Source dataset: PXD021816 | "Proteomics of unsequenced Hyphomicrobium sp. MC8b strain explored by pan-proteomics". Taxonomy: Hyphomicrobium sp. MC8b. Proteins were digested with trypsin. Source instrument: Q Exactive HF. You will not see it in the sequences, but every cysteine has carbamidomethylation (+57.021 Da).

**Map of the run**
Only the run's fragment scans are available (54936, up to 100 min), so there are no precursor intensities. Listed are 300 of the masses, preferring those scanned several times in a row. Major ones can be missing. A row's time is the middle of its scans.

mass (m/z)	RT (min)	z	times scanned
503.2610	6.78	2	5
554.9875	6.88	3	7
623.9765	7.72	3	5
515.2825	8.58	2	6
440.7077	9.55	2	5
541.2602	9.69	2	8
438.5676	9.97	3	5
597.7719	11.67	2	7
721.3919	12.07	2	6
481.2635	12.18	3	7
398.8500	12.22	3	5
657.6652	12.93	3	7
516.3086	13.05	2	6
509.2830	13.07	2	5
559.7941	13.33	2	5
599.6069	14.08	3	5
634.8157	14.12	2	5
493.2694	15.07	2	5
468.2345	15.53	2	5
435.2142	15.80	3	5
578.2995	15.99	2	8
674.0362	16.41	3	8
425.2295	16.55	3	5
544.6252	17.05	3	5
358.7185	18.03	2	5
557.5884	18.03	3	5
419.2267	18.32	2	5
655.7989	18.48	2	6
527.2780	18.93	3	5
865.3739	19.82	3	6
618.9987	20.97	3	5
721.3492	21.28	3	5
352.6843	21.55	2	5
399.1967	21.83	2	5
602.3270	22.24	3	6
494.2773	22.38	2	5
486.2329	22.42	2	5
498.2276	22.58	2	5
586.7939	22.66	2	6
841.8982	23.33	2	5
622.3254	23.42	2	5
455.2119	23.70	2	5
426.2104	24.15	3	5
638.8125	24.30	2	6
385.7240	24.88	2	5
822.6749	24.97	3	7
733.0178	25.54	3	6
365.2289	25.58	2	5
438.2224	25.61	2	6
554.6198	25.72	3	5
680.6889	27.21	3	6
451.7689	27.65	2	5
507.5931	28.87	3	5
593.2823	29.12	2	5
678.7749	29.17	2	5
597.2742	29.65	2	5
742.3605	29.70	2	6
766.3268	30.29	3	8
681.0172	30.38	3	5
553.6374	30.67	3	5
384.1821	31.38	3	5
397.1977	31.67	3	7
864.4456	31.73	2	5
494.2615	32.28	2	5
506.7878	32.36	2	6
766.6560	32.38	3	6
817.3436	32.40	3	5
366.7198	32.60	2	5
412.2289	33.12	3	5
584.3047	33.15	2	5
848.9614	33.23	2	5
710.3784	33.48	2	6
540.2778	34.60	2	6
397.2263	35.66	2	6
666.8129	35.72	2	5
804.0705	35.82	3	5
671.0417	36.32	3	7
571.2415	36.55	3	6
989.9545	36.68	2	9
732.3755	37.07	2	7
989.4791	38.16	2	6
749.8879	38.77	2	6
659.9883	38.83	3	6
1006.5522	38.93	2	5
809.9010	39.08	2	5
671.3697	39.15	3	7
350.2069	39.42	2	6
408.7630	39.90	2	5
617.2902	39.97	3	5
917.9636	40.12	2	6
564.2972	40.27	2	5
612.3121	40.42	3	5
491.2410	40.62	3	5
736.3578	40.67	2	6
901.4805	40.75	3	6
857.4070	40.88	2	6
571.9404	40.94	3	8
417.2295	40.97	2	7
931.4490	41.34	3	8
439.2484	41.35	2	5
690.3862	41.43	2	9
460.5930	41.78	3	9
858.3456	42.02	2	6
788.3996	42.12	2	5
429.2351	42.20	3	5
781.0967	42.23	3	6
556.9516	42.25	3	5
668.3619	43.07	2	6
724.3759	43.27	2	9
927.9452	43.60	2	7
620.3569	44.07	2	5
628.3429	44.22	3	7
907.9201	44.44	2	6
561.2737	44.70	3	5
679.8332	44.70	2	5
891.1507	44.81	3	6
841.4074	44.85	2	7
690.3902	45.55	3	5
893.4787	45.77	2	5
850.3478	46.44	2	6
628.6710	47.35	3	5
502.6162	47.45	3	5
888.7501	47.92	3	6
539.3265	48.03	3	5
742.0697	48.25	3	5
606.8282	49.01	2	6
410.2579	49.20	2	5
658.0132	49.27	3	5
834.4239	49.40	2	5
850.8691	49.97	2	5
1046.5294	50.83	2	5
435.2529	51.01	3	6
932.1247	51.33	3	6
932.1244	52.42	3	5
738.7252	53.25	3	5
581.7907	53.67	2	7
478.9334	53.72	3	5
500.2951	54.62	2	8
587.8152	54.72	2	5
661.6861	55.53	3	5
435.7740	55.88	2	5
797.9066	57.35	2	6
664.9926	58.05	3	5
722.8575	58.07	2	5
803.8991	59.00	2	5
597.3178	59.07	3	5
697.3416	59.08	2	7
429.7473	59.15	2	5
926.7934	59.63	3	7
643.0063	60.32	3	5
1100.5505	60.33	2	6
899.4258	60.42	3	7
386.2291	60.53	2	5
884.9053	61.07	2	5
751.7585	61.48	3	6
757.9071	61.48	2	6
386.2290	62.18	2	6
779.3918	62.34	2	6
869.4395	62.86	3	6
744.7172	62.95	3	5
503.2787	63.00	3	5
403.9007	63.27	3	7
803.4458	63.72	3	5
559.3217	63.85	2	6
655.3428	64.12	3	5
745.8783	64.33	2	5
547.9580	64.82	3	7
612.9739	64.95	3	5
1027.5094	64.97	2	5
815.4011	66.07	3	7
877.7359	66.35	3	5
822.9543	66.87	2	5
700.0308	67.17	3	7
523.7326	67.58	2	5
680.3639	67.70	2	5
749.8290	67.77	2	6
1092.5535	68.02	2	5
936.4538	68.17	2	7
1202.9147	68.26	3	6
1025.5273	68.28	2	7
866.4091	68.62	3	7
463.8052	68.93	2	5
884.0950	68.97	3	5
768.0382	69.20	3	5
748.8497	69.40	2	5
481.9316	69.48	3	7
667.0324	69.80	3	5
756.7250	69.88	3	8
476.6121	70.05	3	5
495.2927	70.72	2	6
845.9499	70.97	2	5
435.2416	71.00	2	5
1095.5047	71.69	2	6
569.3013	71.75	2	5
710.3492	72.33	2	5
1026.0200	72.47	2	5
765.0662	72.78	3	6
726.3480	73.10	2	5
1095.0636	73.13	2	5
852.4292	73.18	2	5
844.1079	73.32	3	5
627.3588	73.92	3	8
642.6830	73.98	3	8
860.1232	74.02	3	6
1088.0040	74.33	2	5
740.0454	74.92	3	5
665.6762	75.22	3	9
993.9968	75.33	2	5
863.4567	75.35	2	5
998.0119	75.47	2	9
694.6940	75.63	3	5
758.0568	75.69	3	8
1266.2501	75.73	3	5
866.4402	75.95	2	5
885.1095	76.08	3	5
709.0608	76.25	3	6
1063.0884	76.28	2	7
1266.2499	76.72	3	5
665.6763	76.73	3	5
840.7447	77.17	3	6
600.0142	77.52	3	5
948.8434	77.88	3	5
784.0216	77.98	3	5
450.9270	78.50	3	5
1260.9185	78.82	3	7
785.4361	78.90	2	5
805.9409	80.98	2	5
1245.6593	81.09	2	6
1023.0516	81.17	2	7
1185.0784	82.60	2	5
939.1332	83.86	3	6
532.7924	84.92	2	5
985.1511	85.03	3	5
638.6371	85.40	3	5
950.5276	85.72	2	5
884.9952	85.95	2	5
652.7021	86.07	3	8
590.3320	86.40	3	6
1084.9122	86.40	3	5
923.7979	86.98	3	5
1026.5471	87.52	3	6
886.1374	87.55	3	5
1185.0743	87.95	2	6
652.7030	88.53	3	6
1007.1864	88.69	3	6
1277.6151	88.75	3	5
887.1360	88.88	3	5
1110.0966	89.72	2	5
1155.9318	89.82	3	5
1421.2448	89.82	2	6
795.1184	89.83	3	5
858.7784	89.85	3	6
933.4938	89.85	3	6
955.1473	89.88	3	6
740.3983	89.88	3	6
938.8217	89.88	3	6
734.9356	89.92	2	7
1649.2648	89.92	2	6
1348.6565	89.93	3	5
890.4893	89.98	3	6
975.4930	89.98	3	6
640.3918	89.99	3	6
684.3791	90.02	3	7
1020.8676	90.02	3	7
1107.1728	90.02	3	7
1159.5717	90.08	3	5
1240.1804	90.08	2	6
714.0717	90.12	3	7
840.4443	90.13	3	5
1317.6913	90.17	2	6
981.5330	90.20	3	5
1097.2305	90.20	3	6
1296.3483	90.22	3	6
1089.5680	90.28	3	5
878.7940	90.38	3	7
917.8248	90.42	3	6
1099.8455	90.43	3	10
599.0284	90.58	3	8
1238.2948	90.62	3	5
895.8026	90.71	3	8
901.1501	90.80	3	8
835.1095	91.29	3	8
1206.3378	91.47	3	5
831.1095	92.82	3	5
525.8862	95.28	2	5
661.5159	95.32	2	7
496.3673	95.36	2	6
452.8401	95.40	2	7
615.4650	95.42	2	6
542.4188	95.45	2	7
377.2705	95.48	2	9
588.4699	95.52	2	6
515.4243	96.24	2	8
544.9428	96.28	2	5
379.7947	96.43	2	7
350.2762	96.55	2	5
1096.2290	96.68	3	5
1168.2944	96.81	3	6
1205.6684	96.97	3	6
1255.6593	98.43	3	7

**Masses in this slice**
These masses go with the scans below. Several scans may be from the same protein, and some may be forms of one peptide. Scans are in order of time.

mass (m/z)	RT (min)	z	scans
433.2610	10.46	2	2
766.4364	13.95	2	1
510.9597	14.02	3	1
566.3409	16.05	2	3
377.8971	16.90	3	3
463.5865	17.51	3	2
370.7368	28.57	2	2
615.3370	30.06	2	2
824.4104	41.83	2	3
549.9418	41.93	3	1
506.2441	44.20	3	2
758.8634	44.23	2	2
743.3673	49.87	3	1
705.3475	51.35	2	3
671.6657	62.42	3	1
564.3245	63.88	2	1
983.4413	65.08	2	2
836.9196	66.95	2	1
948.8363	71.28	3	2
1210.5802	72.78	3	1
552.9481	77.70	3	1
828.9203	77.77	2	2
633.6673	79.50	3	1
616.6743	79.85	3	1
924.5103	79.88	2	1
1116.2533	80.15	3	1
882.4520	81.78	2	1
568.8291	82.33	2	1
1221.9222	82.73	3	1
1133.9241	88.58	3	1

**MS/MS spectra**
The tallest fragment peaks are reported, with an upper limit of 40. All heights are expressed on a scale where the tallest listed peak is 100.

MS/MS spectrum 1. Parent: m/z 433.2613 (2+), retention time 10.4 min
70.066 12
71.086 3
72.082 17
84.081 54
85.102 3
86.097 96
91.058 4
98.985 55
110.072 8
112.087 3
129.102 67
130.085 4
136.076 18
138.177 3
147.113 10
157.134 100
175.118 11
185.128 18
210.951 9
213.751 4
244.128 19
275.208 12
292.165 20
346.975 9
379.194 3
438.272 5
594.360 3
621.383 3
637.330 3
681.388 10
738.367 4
Proposed sequence: AISGVYKK
Conf.: 0.98
Alternative assignments: none
From: Methylmalonyl-CoA mutase (HYPDE_36393, N0BFS3, Hyphomicrobium denitrificans)
Ion assignments: 147.113 y1, 275.208 y2, 438.272 y3, 594.360 y5, 681.388 y6, 185.128 b2, 129.102 y1-H2O, 130.085 y1-NH3, 157.134 a2, 244.128 int SGV, 292.165 int YK, 72.082 V immonium, 84.081 K-NH3 immonium, 86.097 L/I immonium, 136.076 Y immonium

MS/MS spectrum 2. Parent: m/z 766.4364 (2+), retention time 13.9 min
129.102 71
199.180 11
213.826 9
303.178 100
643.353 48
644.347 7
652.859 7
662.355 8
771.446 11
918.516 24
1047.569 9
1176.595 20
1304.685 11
Proposed sequence: LIKEEFKPKNER isolated at M+1
Conf.: 0.99
Alternative assignments: none
From: Methylmalonyl-CoA mutase (HYPDE_36393, N0BFS3, Hyphomicrobium denitrificans)
Ion assignments: 643.353 y5, 771.446 y6, 918.516 y7, 1047.569 y8, 1176.595 y9, 1304.685 y10, 652.859 y10++, 644.347 y10-NH3++, 199.180 a2

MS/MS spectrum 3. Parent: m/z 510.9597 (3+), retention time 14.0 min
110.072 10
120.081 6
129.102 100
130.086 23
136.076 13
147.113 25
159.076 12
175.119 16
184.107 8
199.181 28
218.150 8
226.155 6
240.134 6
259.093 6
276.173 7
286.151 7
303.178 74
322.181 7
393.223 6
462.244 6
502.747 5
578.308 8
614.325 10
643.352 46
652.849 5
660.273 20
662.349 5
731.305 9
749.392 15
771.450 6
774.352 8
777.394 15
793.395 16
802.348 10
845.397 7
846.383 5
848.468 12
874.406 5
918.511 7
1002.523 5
Proposed sequence: LIKEEFKPKNER
Conf.: 0.90
Alternative assignments: none
From: Methylmalonyl-CoA mutase (HYPDE_36393, N0BFS3, Hyphomicrobium denitrificans)
Ion assignments: 175.119 y1, 643.352 y5, 322.181 y5++, 771.450 y6, 918.511 y7, 652.849 y10++, 286.151 y2-H2O, 199.181 a2, 120.081 F immonium

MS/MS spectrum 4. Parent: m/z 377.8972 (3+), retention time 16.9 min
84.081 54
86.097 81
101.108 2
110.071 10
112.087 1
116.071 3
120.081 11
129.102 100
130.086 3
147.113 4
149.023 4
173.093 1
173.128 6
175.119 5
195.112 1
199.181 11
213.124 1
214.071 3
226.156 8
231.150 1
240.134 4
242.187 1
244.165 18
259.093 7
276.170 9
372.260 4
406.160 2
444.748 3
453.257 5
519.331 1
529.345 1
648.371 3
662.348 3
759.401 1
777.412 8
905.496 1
Against scan 3, the neutral mass is about 399.19 Da lighter. Shifted by that mass, divided by the ion's charge: that scan's y5 to 244.165 (y2 here), y6 to 372.260 (y3 here), y7 to 519.331 (y4 here), y10++ to 453.257 (y7++ here).
Proposed sequence: LIKEEFKPK
Conf.: 0.99
Alternative assignments: none
From: Methylmalonyl-CoA mutase (HYPDE_36393, N0BFS3, Hyphomicrobium denitrificans)
Ion assignments: 147.113 y1, 244.165 y2, 372.260 y3, 519.331 y4, 648.371 y5, 777.412 y6, 453.257 y7++, 129.102 y1-H2O, 130.086 y1-NH3, 226.156 y2-H2O, 759.401 y6-H2O, 444.748 y7-NH3++, 199.181 a2, 242.187 int IK, 259.093 int EE, 276.170 int FK, 406.160 int EEF, 84.081 K-NH3 immonium, 86.097 L/I immonium, 101.108 K immonium, 120.081 F immonium

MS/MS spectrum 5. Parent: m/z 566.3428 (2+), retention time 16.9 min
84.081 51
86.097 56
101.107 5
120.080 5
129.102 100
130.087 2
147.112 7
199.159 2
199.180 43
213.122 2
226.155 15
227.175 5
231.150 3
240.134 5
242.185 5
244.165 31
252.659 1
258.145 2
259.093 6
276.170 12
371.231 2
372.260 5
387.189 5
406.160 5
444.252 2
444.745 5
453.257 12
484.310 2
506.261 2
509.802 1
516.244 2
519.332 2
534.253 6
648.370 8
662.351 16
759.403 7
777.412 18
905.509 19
Same neutral mass as scan 4, at another charge and at about the same time. Recurring here: scan 4's y1, y2, y3, y4, y5, y6 and y7++.
Proposed sequence: LIKEEFKPK
Conf.: 0.99
Alternative assignments: none
From: Methylmalonyl-CoA mutase (HYPDE_36393, N0BFS3, Hyphomicrobium denitrificans)
Ion assignments: 147.112 y1, 244.165 y2, 372.260 y3, 519.332 y4, 648.370 y5, 777.412 y6, 905.509 y7, 453.257 y7++, 509.802 y8++, 227.175 b2, 484.310 b4, 129.102 y1-H2O, 130.087 y1-NH3, 226.155 y2-H2O, 759.403 y6-H2O, 444.252 y7-H2O++, 444.745 y7-NH3++, 199.180 a2, 240.134 int KE-H2O, 242.185 int IK, 258.145 int KE, 259.093 int EE, 276.170 int FK, 371.231 int IKE, 387.189 int KEE, 406.160 int EEF, 534.253 int KEEF, 84.081 K-NH3 immonium, 86.097 L/I immonium, 101.107 K immonium, 120.080 F immonium

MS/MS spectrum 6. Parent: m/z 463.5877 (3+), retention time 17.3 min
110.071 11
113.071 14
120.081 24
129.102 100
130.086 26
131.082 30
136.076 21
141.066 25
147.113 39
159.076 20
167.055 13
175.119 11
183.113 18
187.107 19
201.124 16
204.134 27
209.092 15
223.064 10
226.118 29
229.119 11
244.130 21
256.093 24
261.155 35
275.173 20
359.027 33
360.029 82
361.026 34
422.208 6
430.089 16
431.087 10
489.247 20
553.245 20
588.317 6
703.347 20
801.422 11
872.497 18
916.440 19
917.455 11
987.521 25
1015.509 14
Proposed sequence: IDSGRQTITGVNK
Conf.: 0.45
Alternative assignments: none
From: Methylmalonyl-CoA mutase (HYPDE_36393, N0BFS3, Hyphomicrobium denitrificans), if the peptide is right
Ion assignments: 147.113 y1, 261.155 y2, 131.082 y2++, 229.119 b2, 129.102 y1-H2O, 130.086 y1-NH3, 244.130 y2-NH3, 201.124 a2

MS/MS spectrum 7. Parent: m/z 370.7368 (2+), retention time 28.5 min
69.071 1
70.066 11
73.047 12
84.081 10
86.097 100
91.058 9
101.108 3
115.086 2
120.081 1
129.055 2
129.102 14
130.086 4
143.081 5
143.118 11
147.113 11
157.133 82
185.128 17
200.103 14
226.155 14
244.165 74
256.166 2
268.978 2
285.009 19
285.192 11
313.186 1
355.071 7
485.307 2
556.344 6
Proposed sequence: AIAAGIPK
Conf.: 0.95
Alternative assignments: none
From: Methylmalonyl-CoA mutase (HYPDE_36393, N0BFS3, Hyphomicrobium denitrificans)
Ion assignments: 147.113 y1, 244.165 y2, 485.307 y5, 556.344 y6, 185.128 b2, 256.166 b3, 129.102 y1-H2O, 130.086 y1-NH3, 226.155 y2-H2O, 157.133 a2, 115.086 int AA-CO, 143.081 int AA, 200.103 int AAG, 313.186 int IAAG, 70.066 P immonium, 84.081 K-NH3 immonium, 86.097 L/I immonium, 101.108 K immonium

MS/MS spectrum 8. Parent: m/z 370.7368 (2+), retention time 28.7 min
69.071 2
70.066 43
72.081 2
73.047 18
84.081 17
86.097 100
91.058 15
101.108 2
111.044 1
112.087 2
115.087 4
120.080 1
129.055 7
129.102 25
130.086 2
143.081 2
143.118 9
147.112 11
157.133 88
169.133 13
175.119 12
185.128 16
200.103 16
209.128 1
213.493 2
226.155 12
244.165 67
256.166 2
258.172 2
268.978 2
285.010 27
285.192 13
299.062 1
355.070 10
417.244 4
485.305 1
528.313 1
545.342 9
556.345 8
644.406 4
Same precursor as scan 7 and at about the same time. Shared peaks include scan 7's b2, b3, y1, y2, y5 and y6.
Proposed sequence: AIAAGIPK
Conf.: 0.90
Alternative assignments: none
From: Methylmalonyl-CoA mutase (HYPDE_36393, N0BFS3, Hyphomicrobium denitrificans)
Ion assignments: 147.112 y1, 244.165 y2, 485.305 y5, 556.345 y6, 185.128 b2, 256.166 b3, 129.102 y1-H2O, 130.086 y1-NH3, 226.155 y2-H2O, 157.133 a2, 115.087 int AA-CO, 143.081 int AA, 200.103 int AAG, 70.066 P immonium, 84.081 K-NH3 immonium, 86.097 L/I immonium, 101.108 K immonium

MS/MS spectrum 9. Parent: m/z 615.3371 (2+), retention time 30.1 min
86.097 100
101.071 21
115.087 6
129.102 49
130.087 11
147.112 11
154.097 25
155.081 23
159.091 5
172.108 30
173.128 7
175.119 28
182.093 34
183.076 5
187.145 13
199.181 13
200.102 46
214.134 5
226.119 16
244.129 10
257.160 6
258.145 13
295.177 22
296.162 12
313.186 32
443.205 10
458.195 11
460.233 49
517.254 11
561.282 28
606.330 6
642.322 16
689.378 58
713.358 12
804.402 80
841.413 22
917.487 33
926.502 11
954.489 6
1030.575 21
Proposed sequence: QALIDKTPMGR
Conf.: 0.99
Alternative assignments: none
Ion assignments: 175.119 y1, 460.233 y4, 561.282 y5, 689.378 y6, 804.402 y7, 917.487 y8, 1030.575 y9, 200.102 b2, 313.186 b3, 443.205 y4-NH3, 182.093 b2-H2O, 183.076 b2-NH3, 295.177 b3-H2O, 296.162 b3-NH3, 101.071 a1, 172.108 a2, 606.330 p-H2O++, 244.129 int DK, 86.097 L/I immonium

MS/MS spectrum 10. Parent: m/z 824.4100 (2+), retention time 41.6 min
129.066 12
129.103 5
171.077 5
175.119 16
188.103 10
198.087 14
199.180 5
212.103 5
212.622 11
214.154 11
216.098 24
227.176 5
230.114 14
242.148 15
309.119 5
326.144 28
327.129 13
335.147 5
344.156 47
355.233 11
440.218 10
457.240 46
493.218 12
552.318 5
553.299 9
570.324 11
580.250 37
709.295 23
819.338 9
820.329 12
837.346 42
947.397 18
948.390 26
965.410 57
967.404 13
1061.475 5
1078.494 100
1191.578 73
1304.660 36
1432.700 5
Proposed sequence: NTQLLLQQESGTCR
Conf.: 0.99
Alternative assignments: none
From: Methylmalonyl-CoA mutase (HYPDE_36393, N0BFS3, Hyphomicrobium denitrificans)
Ion assignments: 175.119 y1, 335.147 y2, 493.218 y4, 580.250 y5, 709.295 y6, 837.346 y7, 965.410 y8, 1078.494 y9, 1191.578 y10, 1304.660 y11, 216.098 b2, 344.156 b3, 457.240 b4, 570.324 b5, 819.338 y7-H2O, 820.329 y7-NH3, 947.397 y8-H2O, 948.390 y8-NH3, 1061.475 y9-NH3, 198.087 b2-H2O, 326.144 b3-H2O, 327.129 b3-NH3, 440.218 b4-NH3, 552.318 b5-H2O, 553.299 b5-NH3, 188.103 a2, 199.180 int LL-CO, 212.103 int TQ-H2O, 214.154 int QL-CO, 227.176 int LL, 230.114 int TQ, 242.148 int QL, 355.233 int QLL

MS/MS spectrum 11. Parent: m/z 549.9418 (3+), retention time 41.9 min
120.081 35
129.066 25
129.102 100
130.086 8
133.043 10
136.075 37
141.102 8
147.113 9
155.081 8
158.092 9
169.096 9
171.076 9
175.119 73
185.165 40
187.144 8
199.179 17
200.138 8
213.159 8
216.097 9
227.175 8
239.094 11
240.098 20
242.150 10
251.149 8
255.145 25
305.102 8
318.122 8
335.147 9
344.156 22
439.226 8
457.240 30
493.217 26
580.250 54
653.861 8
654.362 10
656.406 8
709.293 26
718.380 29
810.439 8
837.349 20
The same neutral mass as scan 10, in a different charge state and at about the same time. The peaks in common include scan 10's b3, b4, y1, y2, y4, y5, y6 and y7.
Proposed sequence: NTQLLLQQESGTCR
Conf.: 0.99
Alternative assignments: none
From: Methylmalonyl-CoA mutase (HYPDE_36393, N0BFS3, Hyphomicrobium denitrificans)
Ion assignments: 175.119 y1, 335.147 y2, 493.217 y4, 580.250 y5, 709.293 y6, 837.349 y7, 216.097 b2, 344.156 b3, 457.240 b4, 158.092 y1-NH3, 318.122 y2-NH3, 439.226 b4-H2O, 133.043 C(cam) immonium

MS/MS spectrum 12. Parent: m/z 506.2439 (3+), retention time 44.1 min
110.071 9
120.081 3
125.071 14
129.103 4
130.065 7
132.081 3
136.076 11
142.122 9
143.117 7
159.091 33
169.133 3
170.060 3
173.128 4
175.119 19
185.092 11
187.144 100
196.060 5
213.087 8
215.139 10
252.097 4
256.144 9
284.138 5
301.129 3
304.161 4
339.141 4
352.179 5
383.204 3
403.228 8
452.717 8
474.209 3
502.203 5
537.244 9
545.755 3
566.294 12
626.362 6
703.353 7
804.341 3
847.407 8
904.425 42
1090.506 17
Proposed sequence: TIDPWGGSHYVER
Conf.: 0.99
Alternative assignments: none
From: a variant or close relative of Methylmalonyl-CoA mutase (HYPDE_36393, N0BFS3, Hyphomicrobium denitrificans)
Ion assignments: 175.119 y1, 304.161 y2, 403.228 y3, 566.294 y4, 703.353 y5, 352.179 y5++, 847.407 y7, 904.425 y8, 452.717 y8++, 1090.506 y9, 545.755 y9++, 215.139 b2, 537.244 y9-NH3++, 187.144 a2, 185.092 int DP-CO, 213.087 int DP, 256.144 int PW-CO, 284.138 int PW, 301.129 int HY, 339.141 int GGSH, 110.071 H immonium, 136.076 Y immonium, 159.091 W immonium

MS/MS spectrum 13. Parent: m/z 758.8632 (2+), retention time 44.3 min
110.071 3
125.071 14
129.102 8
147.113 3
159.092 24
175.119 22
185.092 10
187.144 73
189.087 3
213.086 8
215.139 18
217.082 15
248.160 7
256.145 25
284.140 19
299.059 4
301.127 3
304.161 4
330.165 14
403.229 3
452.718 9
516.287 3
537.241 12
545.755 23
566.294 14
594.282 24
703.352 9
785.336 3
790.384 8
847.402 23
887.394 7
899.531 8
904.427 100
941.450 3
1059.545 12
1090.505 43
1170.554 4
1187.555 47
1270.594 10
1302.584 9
The same neutral mass as scan 12, at another charge and at about the same time. Shared peaks include that scan's y3, y4, y5, y7, y8, y8++, y9 and y9++.
Proposed sequence: TIDPWGGSHYVER
Conf.: 0.99
Alternative assignments: none
From: a variant or close relative of Methylmalonyl-CoA mutase (HYPDE_36393, N0BFS3, Hyphomicrobium denitrificans)
Ion assignments: 175.119 y1, 304.161 y2, 403.229 y3, 566.294 y4, 703.352 y5, 790.384 y6, 847.402 y7, 904.427 y8, 452.718 y8++, 1090.505 y9, 545.755 y9++, 1187.555 y10, 594.282 y10++, 1302.584 y11, 215.139 b2, 330.165 b3, 887.394 y8-NH3, 537.241 y9-NH3++, 187.144 a2, 185.092 int DP-CO, 213.086 int DP, 256.145 int PW-CO, 284.140 int PW, 301.127 int HY, 110.071 H immonium, 159.092 W immonium

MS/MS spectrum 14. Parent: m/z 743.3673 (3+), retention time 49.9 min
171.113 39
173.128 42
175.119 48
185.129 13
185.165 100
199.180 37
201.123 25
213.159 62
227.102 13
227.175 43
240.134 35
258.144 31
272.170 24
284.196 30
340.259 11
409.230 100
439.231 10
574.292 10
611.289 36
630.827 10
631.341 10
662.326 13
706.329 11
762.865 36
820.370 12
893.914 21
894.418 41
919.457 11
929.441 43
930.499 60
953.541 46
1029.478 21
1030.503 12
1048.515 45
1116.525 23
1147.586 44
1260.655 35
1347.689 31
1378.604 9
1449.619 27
Proposed sequence: GLSIAFDLATHRGYDSDHPR
Conf.: 0.99
Alternative assignments: none
From: Methylmalonyl-CoA mutase (HYPDE_36393, N0BFS3, Hyphomicrobium denitrificans)
Ion assignments: 175.119 y1, 272.170 y2, 409.230 y3, 611.289 y5, 706.329 y12++, 762.865 y13++, 820.370 y14++, 893.914 y15++, 929.441 y16++, 1029.478 y18++, 171.113 b2, 258.144 b3, 240.134 b3-H2O, 894.418 y15++ iso1

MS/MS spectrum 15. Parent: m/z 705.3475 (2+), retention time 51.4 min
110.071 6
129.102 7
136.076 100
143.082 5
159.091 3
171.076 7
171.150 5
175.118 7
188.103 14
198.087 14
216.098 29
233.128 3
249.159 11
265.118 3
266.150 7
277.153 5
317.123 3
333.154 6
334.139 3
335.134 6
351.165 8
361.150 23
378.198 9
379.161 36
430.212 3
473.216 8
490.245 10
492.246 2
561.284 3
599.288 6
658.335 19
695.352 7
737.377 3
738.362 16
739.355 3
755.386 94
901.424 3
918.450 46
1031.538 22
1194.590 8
Proposed sequence: NTYIYPPAPSMR
Conf.: 0.99
Alternative assignments: none
From: Methylmalonyl-CoA mutase (HYPDE_36393, N0BFS3, Hyphomicrobium denitrificans)
Ion assignments: 175.118 y1, 490.245 y4, 561.284 y5, 658.335 y6, 755.386 y7, 378.198 y7++, 918.450 y8, 1031.538 y9, 1194.590 y10, 216.098 b2, 379.161 b3, 492.246 b4, 473.216 y4-NH3, 737.377 y7-H2O, 738.362 y7-NH3, 901.424 y8-NH3, 198.087 b2-H2O, 361.150 b3-H2O, 188.103 a2, 351.165 a3, 249.159 int YI-CO, 265.118 int TY, 266.150 int PPA, 277.153 int YI, 136.076 Y immonium

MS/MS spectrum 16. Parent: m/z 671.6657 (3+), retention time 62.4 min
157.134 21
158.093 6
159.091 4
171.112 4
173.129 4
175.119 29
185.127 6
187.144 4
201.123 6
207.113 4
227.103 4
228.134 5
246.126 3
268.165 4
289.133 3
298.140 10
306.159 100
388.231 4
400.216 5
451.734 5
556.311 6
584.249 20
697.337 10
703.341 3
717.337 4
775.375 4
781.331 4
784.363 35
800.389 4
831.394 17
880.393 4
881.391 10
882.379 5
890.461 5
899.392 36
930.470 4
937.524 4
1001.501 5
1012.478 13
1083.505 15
Proposed sequence: VKGDVGM[Oxidation]AGVAIDSIYDMR
Conf.: 0.99
Alternative assignments: none
From: Methylmalonyl-CoA mutase (HYPDE_36393, N0BFS3, Hyphomicrobium denitrificans)
Ion assignments: 175.119 y1, 306.159 y2, 584.249 y4, 697.337 y5, 784.363 y6, 899.392 y7, 1012.478 y8, 1083.505 y9, 400.216 b4, 556.311 b6, 703.341 b7, 831.394 b9, 930.470 b10, 1001.501 b11, 158.093 y1-NH3, 289.133 y2-NH3, 881.391 y7-H2O, 882.379 y7-NH3, 268.165 b3-NH3, 157.134 int AI-CO, 171.112 int VA, 173.129 int SI-CO, 185.127 int AI, 201.123 int SI, 228.134 int AGV

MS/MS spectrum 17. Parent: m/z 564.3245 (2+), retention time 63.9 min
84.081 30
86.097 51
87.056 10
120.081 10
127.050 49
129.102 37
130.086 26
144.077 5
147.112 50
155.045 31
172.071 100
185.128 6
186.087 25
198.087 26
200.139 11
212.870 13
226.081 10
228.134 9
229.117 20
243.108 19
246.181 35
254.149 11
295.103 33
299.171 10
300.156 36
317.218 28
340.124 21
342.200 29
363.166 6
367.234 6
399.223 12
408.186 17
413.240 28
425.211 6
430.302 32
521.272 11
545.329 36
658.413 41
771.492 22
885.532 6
Proposed sequence: GNANLLDLAVK
Conf.: 0.99
Alternative assignments: none
From: Methylmalonyl-CoA mutase (HYPDE_36393, N0BFS3, Hyphomicrobium denitrificans)
Ion assignments: 147.112 y1, 246.181 y2, 317.218 y3, 430.302 y4, 545.329 y5, 658.413 y6, 771.492 y7, 885.532 y8, 172.071 b2, 243.108 b3, 129.102 y1-H2O, 130.086 y1-NH3, 155.045 b2-NH3, 226.081 b3-NH3, 340.124 b4-NH3, 144.077 a2, 185.128 int LA, 186.087 int NA, 200.139 int NL-CO, 228.134 int NL, 229.117 int LD, 299.171 int ANL, 300.156 int DLA, 342.200 int LLD, 399.223 int DLAV, 413.240 int LDLA, 84.081 K-NH3 immonium, 86.097 L/I immonium, 87.056 N immonium

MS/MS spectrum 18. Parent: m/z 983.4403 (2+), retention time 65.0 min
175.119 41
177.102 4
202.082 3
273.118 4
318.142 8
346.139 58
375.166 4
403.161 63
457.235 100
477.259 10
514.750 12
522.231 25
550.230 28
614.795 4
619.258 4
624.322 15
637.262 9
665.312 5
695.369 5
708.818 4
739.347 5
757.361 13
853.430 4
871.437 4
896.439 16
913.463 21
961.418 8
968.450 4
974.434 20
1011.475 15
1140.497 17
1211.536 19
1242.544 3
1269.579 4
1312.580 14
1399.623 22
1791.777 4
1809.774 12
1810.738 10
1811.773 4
Proposed sequence: [Gln->pyro-Glu]-QYAGFSTAEDSNAFYRR
Conf.: 0.99
Alternative assignments: none
From: Methylmalonyl-CoA mutase (HYPDE_36393, N0BFS3, Hyphomicrobium denitrificans)
Ion assignments: 175.119 y1, 913.463 y7, 514.750 y8++, 614.795 y10++, 665.312 y11++, 346.139 b3, 403.161 b4, 550.230 b5, 637.262 b6, 477.259 y3-NH3, 624.322 y4-NH3, 695.369 y5-NH3, 896.439 y7-NH3, 1140.497 y9-NH3, 1211.536 y10-NH3, 1312.580 y11-NH3, 1399.623 y12-NH3, 318.142 a3, 375.166 a4, 522.231 a5, 974.434 p-H2O++, 202.082 int SN, 273.118 int SNA

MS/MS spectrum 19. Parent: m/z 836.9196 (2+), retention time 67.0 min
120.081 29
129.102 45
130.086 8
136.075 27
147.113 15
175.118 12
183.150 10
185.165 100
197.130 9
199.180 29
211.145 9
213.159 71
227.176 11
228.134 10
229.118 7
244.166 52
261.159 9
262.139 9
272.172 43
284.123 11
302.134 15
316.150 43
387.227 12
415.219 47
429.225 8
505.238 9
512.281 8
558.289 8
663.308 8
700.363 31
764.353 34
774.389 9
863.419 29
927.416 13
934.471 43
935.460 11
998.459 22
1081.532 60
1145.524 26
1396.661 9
Proposed sequence: IVSDIFAYTSANM[Oxidation]PK
Conf.: 0.99
Alternative assignments: none
From: Methylmalonyl-CoA mutase (HYPDE_36393, N0BFS3, Hyphomicrobium denitrificans)
Ion assignments: 147.113 y1, 244.166 y2, 505.238 y4, 663.308 y6, 764.353 y7, 927.416 y8, 998.459 y9, 1145.524 y10, 213.159 b2, 415.219 b4, 129.102 y1-H2O, 130.086 y1-NH3, 512.281 y5-CH4SO, 700.363 y7-CH4SO, 863.419 y8-CH4SO, 1081.532 y10-CH4SO, 1396.661 y13-CH4SO, 185.165 a2, 229.118 int DI, 261.159 int IF, 284.123 int VSD-H2O, 302.134 int VSD, 316.150 int SDI, 120.081 F immonium, 136.075 Y immonium

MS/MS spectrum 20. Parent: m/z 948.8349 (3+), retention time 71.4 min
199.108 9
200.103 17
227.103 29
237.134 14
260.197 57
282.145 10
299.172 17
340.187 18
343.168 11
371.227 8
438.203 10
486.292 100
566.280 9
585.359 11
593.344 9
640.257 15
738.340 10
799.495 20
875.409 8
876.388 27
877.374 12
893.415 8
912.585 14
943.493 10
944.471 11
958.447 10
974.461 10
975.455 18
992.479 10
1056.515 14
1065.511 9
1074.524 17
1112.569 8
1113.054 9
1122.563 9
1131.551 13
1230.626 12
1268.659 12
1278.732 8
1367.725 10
Proposed sequence: QAVENDVHVVGVSTMTAGHLTLVPELK
Conf.: 0.90
Alternative assignments: none
From: Methylmalonyl-CoA mutase (HYPDE_36393, N0BFS3, Hyphomicrobium denitrificans)
Ion assignments: 260.197 y2, 486.292 y4, 585.359 y5, 799.495 y7, 912.585 y8, 1278.732 y12, 200.103 b2, 299.172 b3, 893.415 b8, 992.479 b9, 371.227 y3-H2O, 282.145 b3-NH3, 640.257 b6-NH3, 738.340 b7-H2O, 875.409 b8-H2O, 876.388 b8-NH3, 438.203 b8-H2O++, 974.461 b9-H2O, 975.455 b9-NH3, 1074.524 b10-NH3, 1131.551 b11-NH3, 566.280 b11-NH3++, 1230.626 b12-NH3, 958.447 b19-NH3++, 1065.511 b21-NH3++, 199.108 int PE-CO, 227.103 int PE, 237.134 int VH, 340.187 int PEL

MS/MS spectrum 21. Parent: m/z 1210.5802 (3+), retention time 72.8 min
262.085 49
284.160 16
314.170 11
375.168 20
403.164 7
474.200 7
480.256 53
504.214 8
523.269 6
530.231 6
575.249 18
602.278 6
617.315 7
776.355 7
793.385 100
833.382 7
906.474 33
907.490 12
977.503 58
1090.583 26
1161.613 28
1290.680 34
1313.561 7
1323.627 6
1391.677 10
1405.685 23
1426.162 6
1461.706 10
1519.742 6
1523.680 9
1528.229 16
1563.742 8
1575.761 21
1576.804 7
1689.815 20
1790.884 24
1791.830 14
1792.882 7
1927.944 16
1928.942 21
Proposed sequence: TCLEAMAATQGHTQSLHTNGLDEAIALPTDFSAR isolated at M+2
Conf.: 0.90
Alternative assignments: none
From: Methylmalonyl-CoA mutase (HYPDE_36393, N0BFS3, Hyphomicrobium denitrificans)
Ion assignments: 480.256 y4, 793.385 y7, 906.474 y8, 977.503 y9, 1090.583 y10, 1161.613 y11, 1290.680 y12, 1405.685 y13, 1689.815 y16, 1790.884 y17, 1927.944 y18, 1461.706 y28++, 262.085 b2, 375.168 b3, 504.214 b4, 575.249 b5, 776.355 y7-NH3, 314.170 int LEA, 403.164 int CLE, 474.200 int CLEA, 1928.942 y18 iso1

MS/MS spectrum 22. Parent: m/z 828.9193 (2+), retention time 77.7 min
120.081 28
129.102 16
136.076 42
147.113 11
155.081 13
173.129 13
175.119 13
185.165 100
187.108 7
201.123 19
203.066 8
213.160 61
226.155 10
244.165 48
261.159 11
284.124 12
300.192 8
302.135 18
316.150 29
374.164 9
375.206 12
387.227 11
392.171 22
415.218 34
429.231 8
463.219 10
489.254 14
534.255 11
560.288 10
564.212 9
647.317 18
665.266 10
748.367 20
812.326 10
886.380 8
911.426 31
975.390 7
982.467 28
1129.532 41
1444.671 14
Against scan 19, the neutral mass is about 16.00 Da lighter. Recurring here: that scan's b2, b4, y1 and y2. Shifted by that mass: scan 19's y6 to 647.317, y7 to 748.367, y8 to 911.426, y9 to 982.467, y10 to 1129.532.
Proposed sequence: IVSDIFAYTSANMPK
Conf.: 0.99
Alternative assignments: none
From: Methylmalonyl-CoA mutase (HYPDE_36393, N0BFS3, Hyphomicrobium denitrificans)
Ion assignments: 147.113 y1, 244.165 y2, 375.206 y3, 489.254 y4, 560.288 y5, 647.317 y6, 748.367 y7, 911.426 y8, 982.467 y9, 1129.532 y10, 1444.671 y13, 213.160 b2, 300.192 b3, 415.218 b4, 129.102 y1-H2O, 226.155 y2-H2O, 185.165 a2, 187.108 int VS, 203.066 int SD, 261.159 int IF, 284.124 int VSD-H2O, 302.135 int VSD, 316.150 int SDI, 374.164 int TSAN, 463.219 int SDIF, 120.081 F immonium, 136.076 Y immonium

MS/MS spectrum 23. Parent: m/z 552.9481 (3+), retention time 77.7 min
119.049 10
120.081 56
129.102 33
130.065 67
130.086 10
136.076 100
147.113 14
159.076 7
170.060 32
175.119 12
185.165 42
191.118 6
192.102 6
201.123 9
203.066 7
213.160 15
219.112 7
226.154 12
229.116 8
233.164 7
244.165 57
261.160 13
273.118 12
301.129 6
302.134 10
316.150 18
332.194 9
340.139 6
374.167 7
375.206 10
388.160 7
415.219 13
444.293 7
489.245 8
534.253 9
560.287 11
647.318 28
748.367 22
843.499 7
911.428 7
The same neutral mass as scan 22, in a different charge state and at about the same time. Shared peaks include that scan's y1, y2, y3, y4, y5, y6, y7 and y8.
Proposed sequence: IVSDIFAYTSANMPK
Conf.: 0.99
Alternative assignments: none
From: Methylmalonyl-CoA mutase (HYPDE_36393, N0BFS3, Hyphomicrobium denitrificans)
Ion assignments: 147.113 y1, 244.165 y2, 375.206 y3, 489.245 y4, 560.287 y5, 647.318 y6, 748.367 y7, 911.428 y8, 213.160 b2, 415.219 b4, 129.102 y1-H2O, 130.086 y1-NH3, 226.154 y2-H2O, 185.165 a2, 159.076 int SA, 191.118 int FA-CO, 201.123 int DI-CO, 203.066 int SD, 219.112 int FA, 229.116 int DI, 233.164 int IF-CO, 261.160 int IF, 273.118 int SAN, 302.134 int VSD, 316.150 int SDI, 332.194 int IFA, 374.167 int TSAN, 120.081 F immonium, 136.076 Y immonium

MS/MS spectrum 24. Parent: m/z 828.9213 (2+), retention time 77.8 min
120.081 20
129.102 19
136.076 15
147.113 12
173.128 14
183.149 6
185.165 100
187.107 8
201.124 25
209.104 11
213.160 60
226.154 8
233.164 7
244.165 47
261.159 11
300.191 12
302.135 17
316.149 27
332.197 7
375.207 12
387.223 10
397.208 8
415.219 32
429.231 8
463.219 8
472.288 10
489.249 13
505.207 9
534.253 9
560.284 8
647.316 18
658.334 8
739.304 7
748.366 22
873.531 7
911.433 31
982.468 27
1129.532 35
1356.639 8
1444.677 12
Same precursor as scan 22 and at about the same time. The peaks in common include scan 22's y4, y5, y6, y7, y8, y9, y10 and y13.
Proposed sequence: IVSDIFAYTSANMPK
Conf.: 0.99
Alternative assignments: none
From: Methylmalonyl-CoA mutase (HYPDE_36393, N0BFS3, Hyphomicrobium denitrificans)
Ion assignments: 147.113 y1, 244.165 y2, 375.207 y3, 489.249 y4, 560.284 y5, 647.316 y6, 748.366 y7, 911.433 y8, 982.468 y9, 1129.532 y10, 1444.677 y13, 213.160 b2, 300.191 b3, 415.219 b4, 129.102 y1-H2O, 226.154 y2-H2O, 397.208 b4-H2O, 185.165 a2, 387.223 a4, 187.107 int VS, 233.164 int IF-CO, 261.159 int IF, 302.135 int VSD, 316.149 int SDI, 332.197 int IFA, 463.219 int SDIF, 120.081 F immonium, 136.076 Y immonium

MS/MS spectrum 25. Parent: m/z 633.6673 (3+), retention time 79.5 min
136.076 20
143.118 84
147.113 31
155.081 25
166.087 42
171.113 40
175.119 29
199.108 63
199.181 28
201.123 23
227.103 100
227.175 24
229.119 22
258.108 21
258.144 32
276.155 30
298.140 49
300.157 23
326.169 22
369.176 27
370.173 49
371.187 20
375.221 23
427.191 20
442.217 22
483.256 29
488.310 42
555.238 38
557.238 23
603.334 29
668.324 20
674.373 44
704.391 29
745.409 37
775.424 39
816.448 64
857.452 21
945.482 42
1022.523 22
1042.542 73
Proposed sequence: AVFGPGTNIPEAAADLVEK
Conf.: 0.99
Alternative assignments: none
From: Methylmalonyl-CoA mutase (HYPDE_36393, N0BFS3, Hyphomicrobium denitrificans)
Ion assignments: 147.113 y1, 276.155 y2, 375.221 y3, 488.310 y4, 603.334 y5, 674.373 y6, 745.409 y7, 816.448 y8, 945.482 y9, 1042.542 y10, 171.113 b2, 857.452 b9, 258.144 y2-H2O, 143.118 a2, 155.081 int GP, 199.108 int PE-CO, 201.123 int DL-CO, 227.103 int PE, 229.119 int DL, 258.108 int AAD, 298.140 int PEA, 300.157 int ADL, 369.176 int PEAA, 370.173 int PGTN, 483.256 int PGTNI, 555.238 int PEAAAD

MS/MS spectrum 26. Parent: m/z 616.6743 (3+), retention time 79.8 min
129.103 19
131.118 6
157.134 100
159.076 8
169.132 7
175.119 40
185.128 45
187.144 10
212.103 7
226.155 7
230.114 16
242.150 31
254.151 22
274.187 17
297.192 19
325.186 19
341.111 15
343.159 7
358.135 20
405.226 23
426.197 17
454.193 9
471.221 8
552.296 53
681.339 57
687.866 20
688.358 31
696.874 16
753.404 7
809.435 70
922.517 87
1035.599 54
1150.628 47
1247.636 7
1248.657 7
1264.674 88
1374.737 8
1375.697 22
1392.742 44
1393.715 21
Proposed sequence: LAGTIQNDILKEFMVR
Conf.: 0.99
Alternative assignments: none
From: Methylmalonyl-CoA mutase (HYPDE_36393, N0BFS3, Hyphomicrobium denitrificans)
Ion assignments: 175.119 y1, 274.187 y2, 405.226 y3, 552.296 y4, 681.339 y5, 809.435 y6, 922.517 y7, 1035.599 y8, 1150.628 y9, 1264.674 y10, 1392.742 y11, 696.874 y11++, 753.404 y12++, 185.128 b2, 242.150 b3, 1247.636 y10-NH3, 1375.697 y11-NH3, 687.866 y11-H2O++, 688.358 y11-NH3++, 325.186 b4-H2O, 157.134 a2, 159.076 int GT, 212.103 int AGT-H2O, 230.114 int AGT, 343.159 int NDI, 358.135 int QND, 471.221 int IQND

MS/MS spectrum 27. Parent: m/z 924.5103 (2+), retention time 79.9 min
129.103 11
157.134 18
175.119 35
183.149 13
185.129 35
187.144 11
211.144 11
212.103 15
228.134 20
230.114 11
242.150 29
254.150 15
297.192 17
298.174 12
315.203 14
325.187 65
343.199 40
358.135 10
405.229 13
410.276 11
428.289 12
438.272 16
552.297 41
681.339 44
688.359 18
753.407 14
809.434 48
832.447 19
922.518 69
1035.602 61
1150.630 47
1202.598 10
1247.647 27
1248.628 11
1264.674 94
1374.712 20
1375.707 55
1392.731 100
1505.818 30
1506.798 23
The same neutral mass as scan 26, at another charge and at about the same time. The peaks in common include scan 26's y5, y6, y7, y8, y9, y10, y11 and y12++.
Proposed sequence: LAGTIQNDILKEFMVR
Conf.: 0.99
Alternative assignments: none
From: Methylmalonyl-CoA mutase (HYPDE_36393, N0BFS3, Hyphomicrobium denitrificans)
Ion assignments: 175.119 y1, 405.229 y3, 552.297 y4, 681.339 y5, 809.434 y6, 922.518 y7, 1035.602 y8, 1150.630 y9, 1264.674 y10, 1392.731 y11, 1505.818 y12, 753.407 y12++, 832.447 y14++, 185.129 b2, 242.150 b3, 343.199 b4, 1247.647 y10-NH3, 1374.712 y11-H2O, 1375.707 y11-NH3, 688.359 y11-NH3++, 325.187 b4-H2O, 438.272 b5-H2O, 157.134 a2, 315.203 a4, 212.103 int AGT-H2O, 230.114 int AGT, 358.135 int QND

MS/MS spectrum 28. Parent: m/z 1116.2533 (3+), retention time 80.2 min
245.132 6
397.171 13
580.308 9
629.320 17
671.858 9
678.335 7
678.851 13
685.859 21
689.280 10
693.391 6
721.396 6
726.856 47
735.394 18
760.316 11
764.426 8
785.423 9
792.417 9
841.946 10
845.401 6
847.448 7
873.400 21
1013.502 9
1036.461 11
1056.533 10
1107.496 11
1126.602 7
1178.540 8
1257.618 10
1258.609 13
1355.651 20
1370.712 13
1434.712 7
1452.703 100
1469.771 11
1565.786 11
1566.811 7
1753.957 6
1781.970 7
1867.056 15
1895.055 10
Proposed sequence: unidentified

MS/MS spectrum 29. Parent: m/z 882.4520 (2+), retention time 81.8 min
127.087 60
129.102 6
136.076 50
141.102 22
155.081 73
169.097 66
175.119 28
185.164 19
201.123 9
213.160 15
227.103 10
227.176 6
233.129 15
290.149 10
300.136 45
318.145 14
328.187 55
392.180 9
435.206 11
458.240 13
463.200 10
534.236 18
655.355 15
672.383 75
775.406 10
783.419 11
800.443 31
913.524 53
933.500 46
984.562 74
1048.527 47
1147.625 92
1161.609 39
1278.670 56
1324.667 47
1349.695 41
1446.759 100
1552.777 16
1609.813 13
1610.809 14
Proposed sequence: GPYPAMYALQPWTIR
Conf.: 0.99
Alternative assignments: none
From: Methylmalonyl-CoA mutase (HYPDE_36393, N0BFS3, Hyphomicrobium denitrificans)
Ion assignments: 175.119 y1, 672.383 y5, 800.443 y6, 913.524 y7, 984.562 y8, 1147.625 y9, 1278.670 y10, 1349.695 y11, 1446.759 y12, 1609.813 y13, 155.081 b2, 318.145 b3, 655.355 y5-NH3, 783.419 y6-NH3, 300.136 b3-H2O, 127.087 a2, 290.149 a3, 141.102 int PA-CO, 169.097 int PA, 463.200 int YPAM, 534.236 int PAMYA, 136.076 Y immonium, 1610.809 y13 iso1

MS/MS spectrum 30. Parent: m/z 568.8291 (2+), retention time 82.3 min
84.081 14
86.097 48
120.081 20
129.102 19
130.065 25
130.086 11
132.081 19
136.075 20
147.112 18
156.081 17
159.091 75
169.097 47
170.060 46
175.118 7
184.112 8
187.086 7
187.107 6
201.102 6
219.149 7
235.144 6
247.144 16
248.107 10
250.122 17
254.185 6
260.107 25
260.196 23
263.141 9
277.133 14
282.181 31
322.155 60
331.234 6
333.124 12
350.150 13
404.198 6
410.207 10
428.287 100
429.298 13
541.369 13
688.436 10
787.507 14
Proposed sequence: WYVFLPAIK
Conf.: 0.99
Alternative assignments: none
From: NADH-quinone oxidoreductase subunit N (nuoN, A0A1I7NG48, Hyphomicrobium facile)
Ion assignments: 147.112 y1, 260.196 y2, 331.234 y3, 428.287 y4, 541.369 y5, 688.436 y6, 787.507 y7, 350.150 b2, 129.102 y1-H2O, 130.086 y1-NH3, 322.155 a2, 169.097 int PA, 219.149 int VF-CO, 235.144 int YV-CO, 247.144 int VF, 263.141 int YV, 282.181 int LPA, 410.207 int YVF, 84.081 K-NH3 immonium, 86.097 L/I immonium, 120.081 F immonium, 136.075 Y immonium, 159.091 W immonium

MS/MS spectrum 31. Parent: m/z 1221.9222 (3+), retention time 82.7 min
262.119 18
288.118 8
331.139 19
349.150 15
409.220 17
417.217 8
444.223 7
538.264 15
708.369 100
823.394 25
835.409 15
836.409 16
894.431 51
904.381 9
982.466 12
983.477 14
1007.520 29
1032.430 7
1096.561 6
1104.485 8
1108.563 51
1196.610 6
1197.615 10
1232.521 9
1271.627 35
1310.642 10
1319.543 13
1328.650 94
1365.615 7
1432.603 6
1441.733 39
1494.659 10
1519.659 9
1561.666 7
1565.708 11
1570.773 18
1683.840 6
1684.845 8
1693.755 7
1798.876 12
Proposed sequence: FNSISISGYHMQEAGATADLELGYTIADGIEYAR
Conf.: 0.45
Alternative assignments: FNSISISGYHMQEAGATADIELGYTIADGIEYAR (0.45)
These differ only by I and L, which have the same mass.
From: Methylmalonyl-CoA mutase (HYPDE_36393, N0BFS3, Hyphomicrobium denitrificans)
Ion assignments under the best match: 409.220 y3, 538.264 y4, 708.369 y6, 823.394 y7, 894.431 y8, 1007.520 y9, 1108.563 y10, 1271.627 y11, 1328.650 y12, 1441.733 y13, 1570.773 y14, 1683.840 y15, 1798.876 y16, 262.119 b2, 349.150 b3, 1365.615 b12, 1494.659 b13, 1565.708 b14, 1693.755 b16, 1310.642 y12-H2O, 331.139 b3-H2O, 444.223 b4-H2O, 288.118 int TAD, 1684.845 y15 iso1

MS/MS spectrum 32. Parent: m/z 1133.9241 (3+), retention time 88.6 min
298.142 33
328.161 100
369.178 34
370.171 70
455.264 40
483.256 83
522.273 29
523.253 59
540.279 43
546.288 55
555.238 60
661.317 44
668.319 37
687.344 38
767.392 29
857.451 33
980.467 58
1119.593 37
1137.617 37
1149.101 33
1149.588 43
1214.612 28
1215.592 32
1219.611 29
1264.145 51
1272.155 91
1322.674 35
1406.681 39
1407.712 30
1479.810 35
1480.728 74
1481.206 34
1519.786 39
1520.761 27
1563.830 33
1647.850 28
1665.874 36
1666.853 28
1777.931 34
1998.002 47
Proposed sequence: unidentified

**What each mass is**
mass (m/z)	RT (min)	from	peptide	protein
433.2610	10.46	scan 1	AISGVYKK	Methylmalonyl-CoA mutase (N0BFS3)
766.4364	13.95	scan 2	LIKEEFKPKNER isolated at M+1	Methylmalonyl-CoA mutase (N0BFS3)
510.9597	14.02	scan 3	LIKEEFKPKNER	Methylmalonyl-CoA mutase (N0BFS3)
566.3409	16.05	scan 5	LIKEEFKPK	Methylmalonyl-CoA mutase (N0BFS3)
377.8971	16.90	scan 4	LIKEEFKPK	Methylmalonyl-CoA mutase (N0BFS3)
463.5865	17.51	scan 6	IDSGRQTITGVNK (only a guess)	Methylmalonyl-CoA mutase (N0BFS3), if the peptide is right
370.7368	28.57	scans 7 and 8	AIAAGIPK	Methylmalonyl-CoA mutase (N0BFS3)
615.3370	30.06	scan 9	QALIDKTPMGR	-
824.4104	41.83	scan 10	NTQLLLQQESGTCR	Methylmalonyl-CoA mutase (N0BFS3)
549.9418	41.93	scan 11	NTQLLLQQESGTCR	Methylmalonyl-CoA mutase (N0BFS3)
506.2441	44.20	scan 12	TIDPWGGSHYVER	a variant or close relative of Methylmalonyl-CoA mutase (N0BFS3)
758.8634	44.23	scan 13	TIDPWGGSHYVER	a variant or close relative of Methylmalonyl-CoA mutase (N0BFS3)
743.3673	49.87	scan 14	GLSIAFDLATHRGYDSDHPR	Methylmalonyl-CoA mutase (N0BFS3)
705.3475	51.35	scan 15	NTYIYPPAPSMR	Methylmalonyl-CoA mutase (N0BFS3)
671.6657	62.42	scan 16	VKGDVGM[Oxidation]AGVAIDSIYDMR	Methylmalonyl-CoA mutase (N0BFS3)
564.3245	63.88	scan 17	GNANLLDLAVK	Methylmalonyl-CoA mutase (N0BFS3)
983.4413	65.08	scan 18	[Gln->pyro-Glu]-QYAGFSTAEDSNAFYRR	Methylmalonyl-CoA mutase (N0BFS3)
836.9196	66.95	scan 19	IVSDIFAYTSANM[Oxidation]PK	Methylmalonyl-CoA mutase (N0BFS3)
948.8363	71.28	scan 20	QAVENDVHVVGVSTMTAGHLTLVPELK	Methylmalonyl-CoA mutase (N0BFS3)
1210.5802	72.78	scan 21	TCLEAMAATQGHTQSLHTNGLDEAIALPTDFSAR isolated at M+2	Methylmalonyl-CoA mutase (N0BFS3)
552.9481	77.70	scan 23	IVSDIFAYTSANMPK	Methylmalonyl-CoA mutase (N0BFS3)
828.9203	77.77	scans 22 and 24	IVSDIFAYTSANMPK	Methylmalonyl-CoA mutase (N0BFS3)
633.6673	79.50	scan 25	AVFGPGTNIPEAAADLVEK	Methylmalonyl-CoA mutase (N0BFS3)
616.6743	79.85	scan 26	LAGTIQNDILKEFMVR	Methylmalonyl-CoA mutase (N0BFS3)
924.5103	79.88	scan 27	LAGTIQNDILKEFMVR	Methylmalonyl-CoA mutase (N0BFS3)
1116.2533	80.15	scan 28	unknown	-
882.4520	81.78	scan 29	GPYPAMYALQPWTIR	Methylmalonyl-CoA mutase (N0BFS3)
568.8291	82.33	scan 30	WYVFLPAIK	nuoN
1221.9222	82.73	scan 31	FNSISISGYHMQEAGATADLELGYTIADGIEYAR (I or L uncertain)	Methylmalonyl-CoA mutase (N0BFS3)
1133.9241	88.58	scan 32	unknown	-

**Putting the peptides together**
- Scans 1, 2, 3, 4, 5, 7, 8, 10, 11, 12, 13, 14, 15, 16, 17, 18, 19, 20, 21, 22, 23, 24, 25, 26, 27, 29 and 31: 18 peptides of Methylmalonyl-CoA mutase (HYPDE_36393, N0BFS3, Hyphomicrobium denitrificans) or of its close relatives. Scan 6 may belong here too.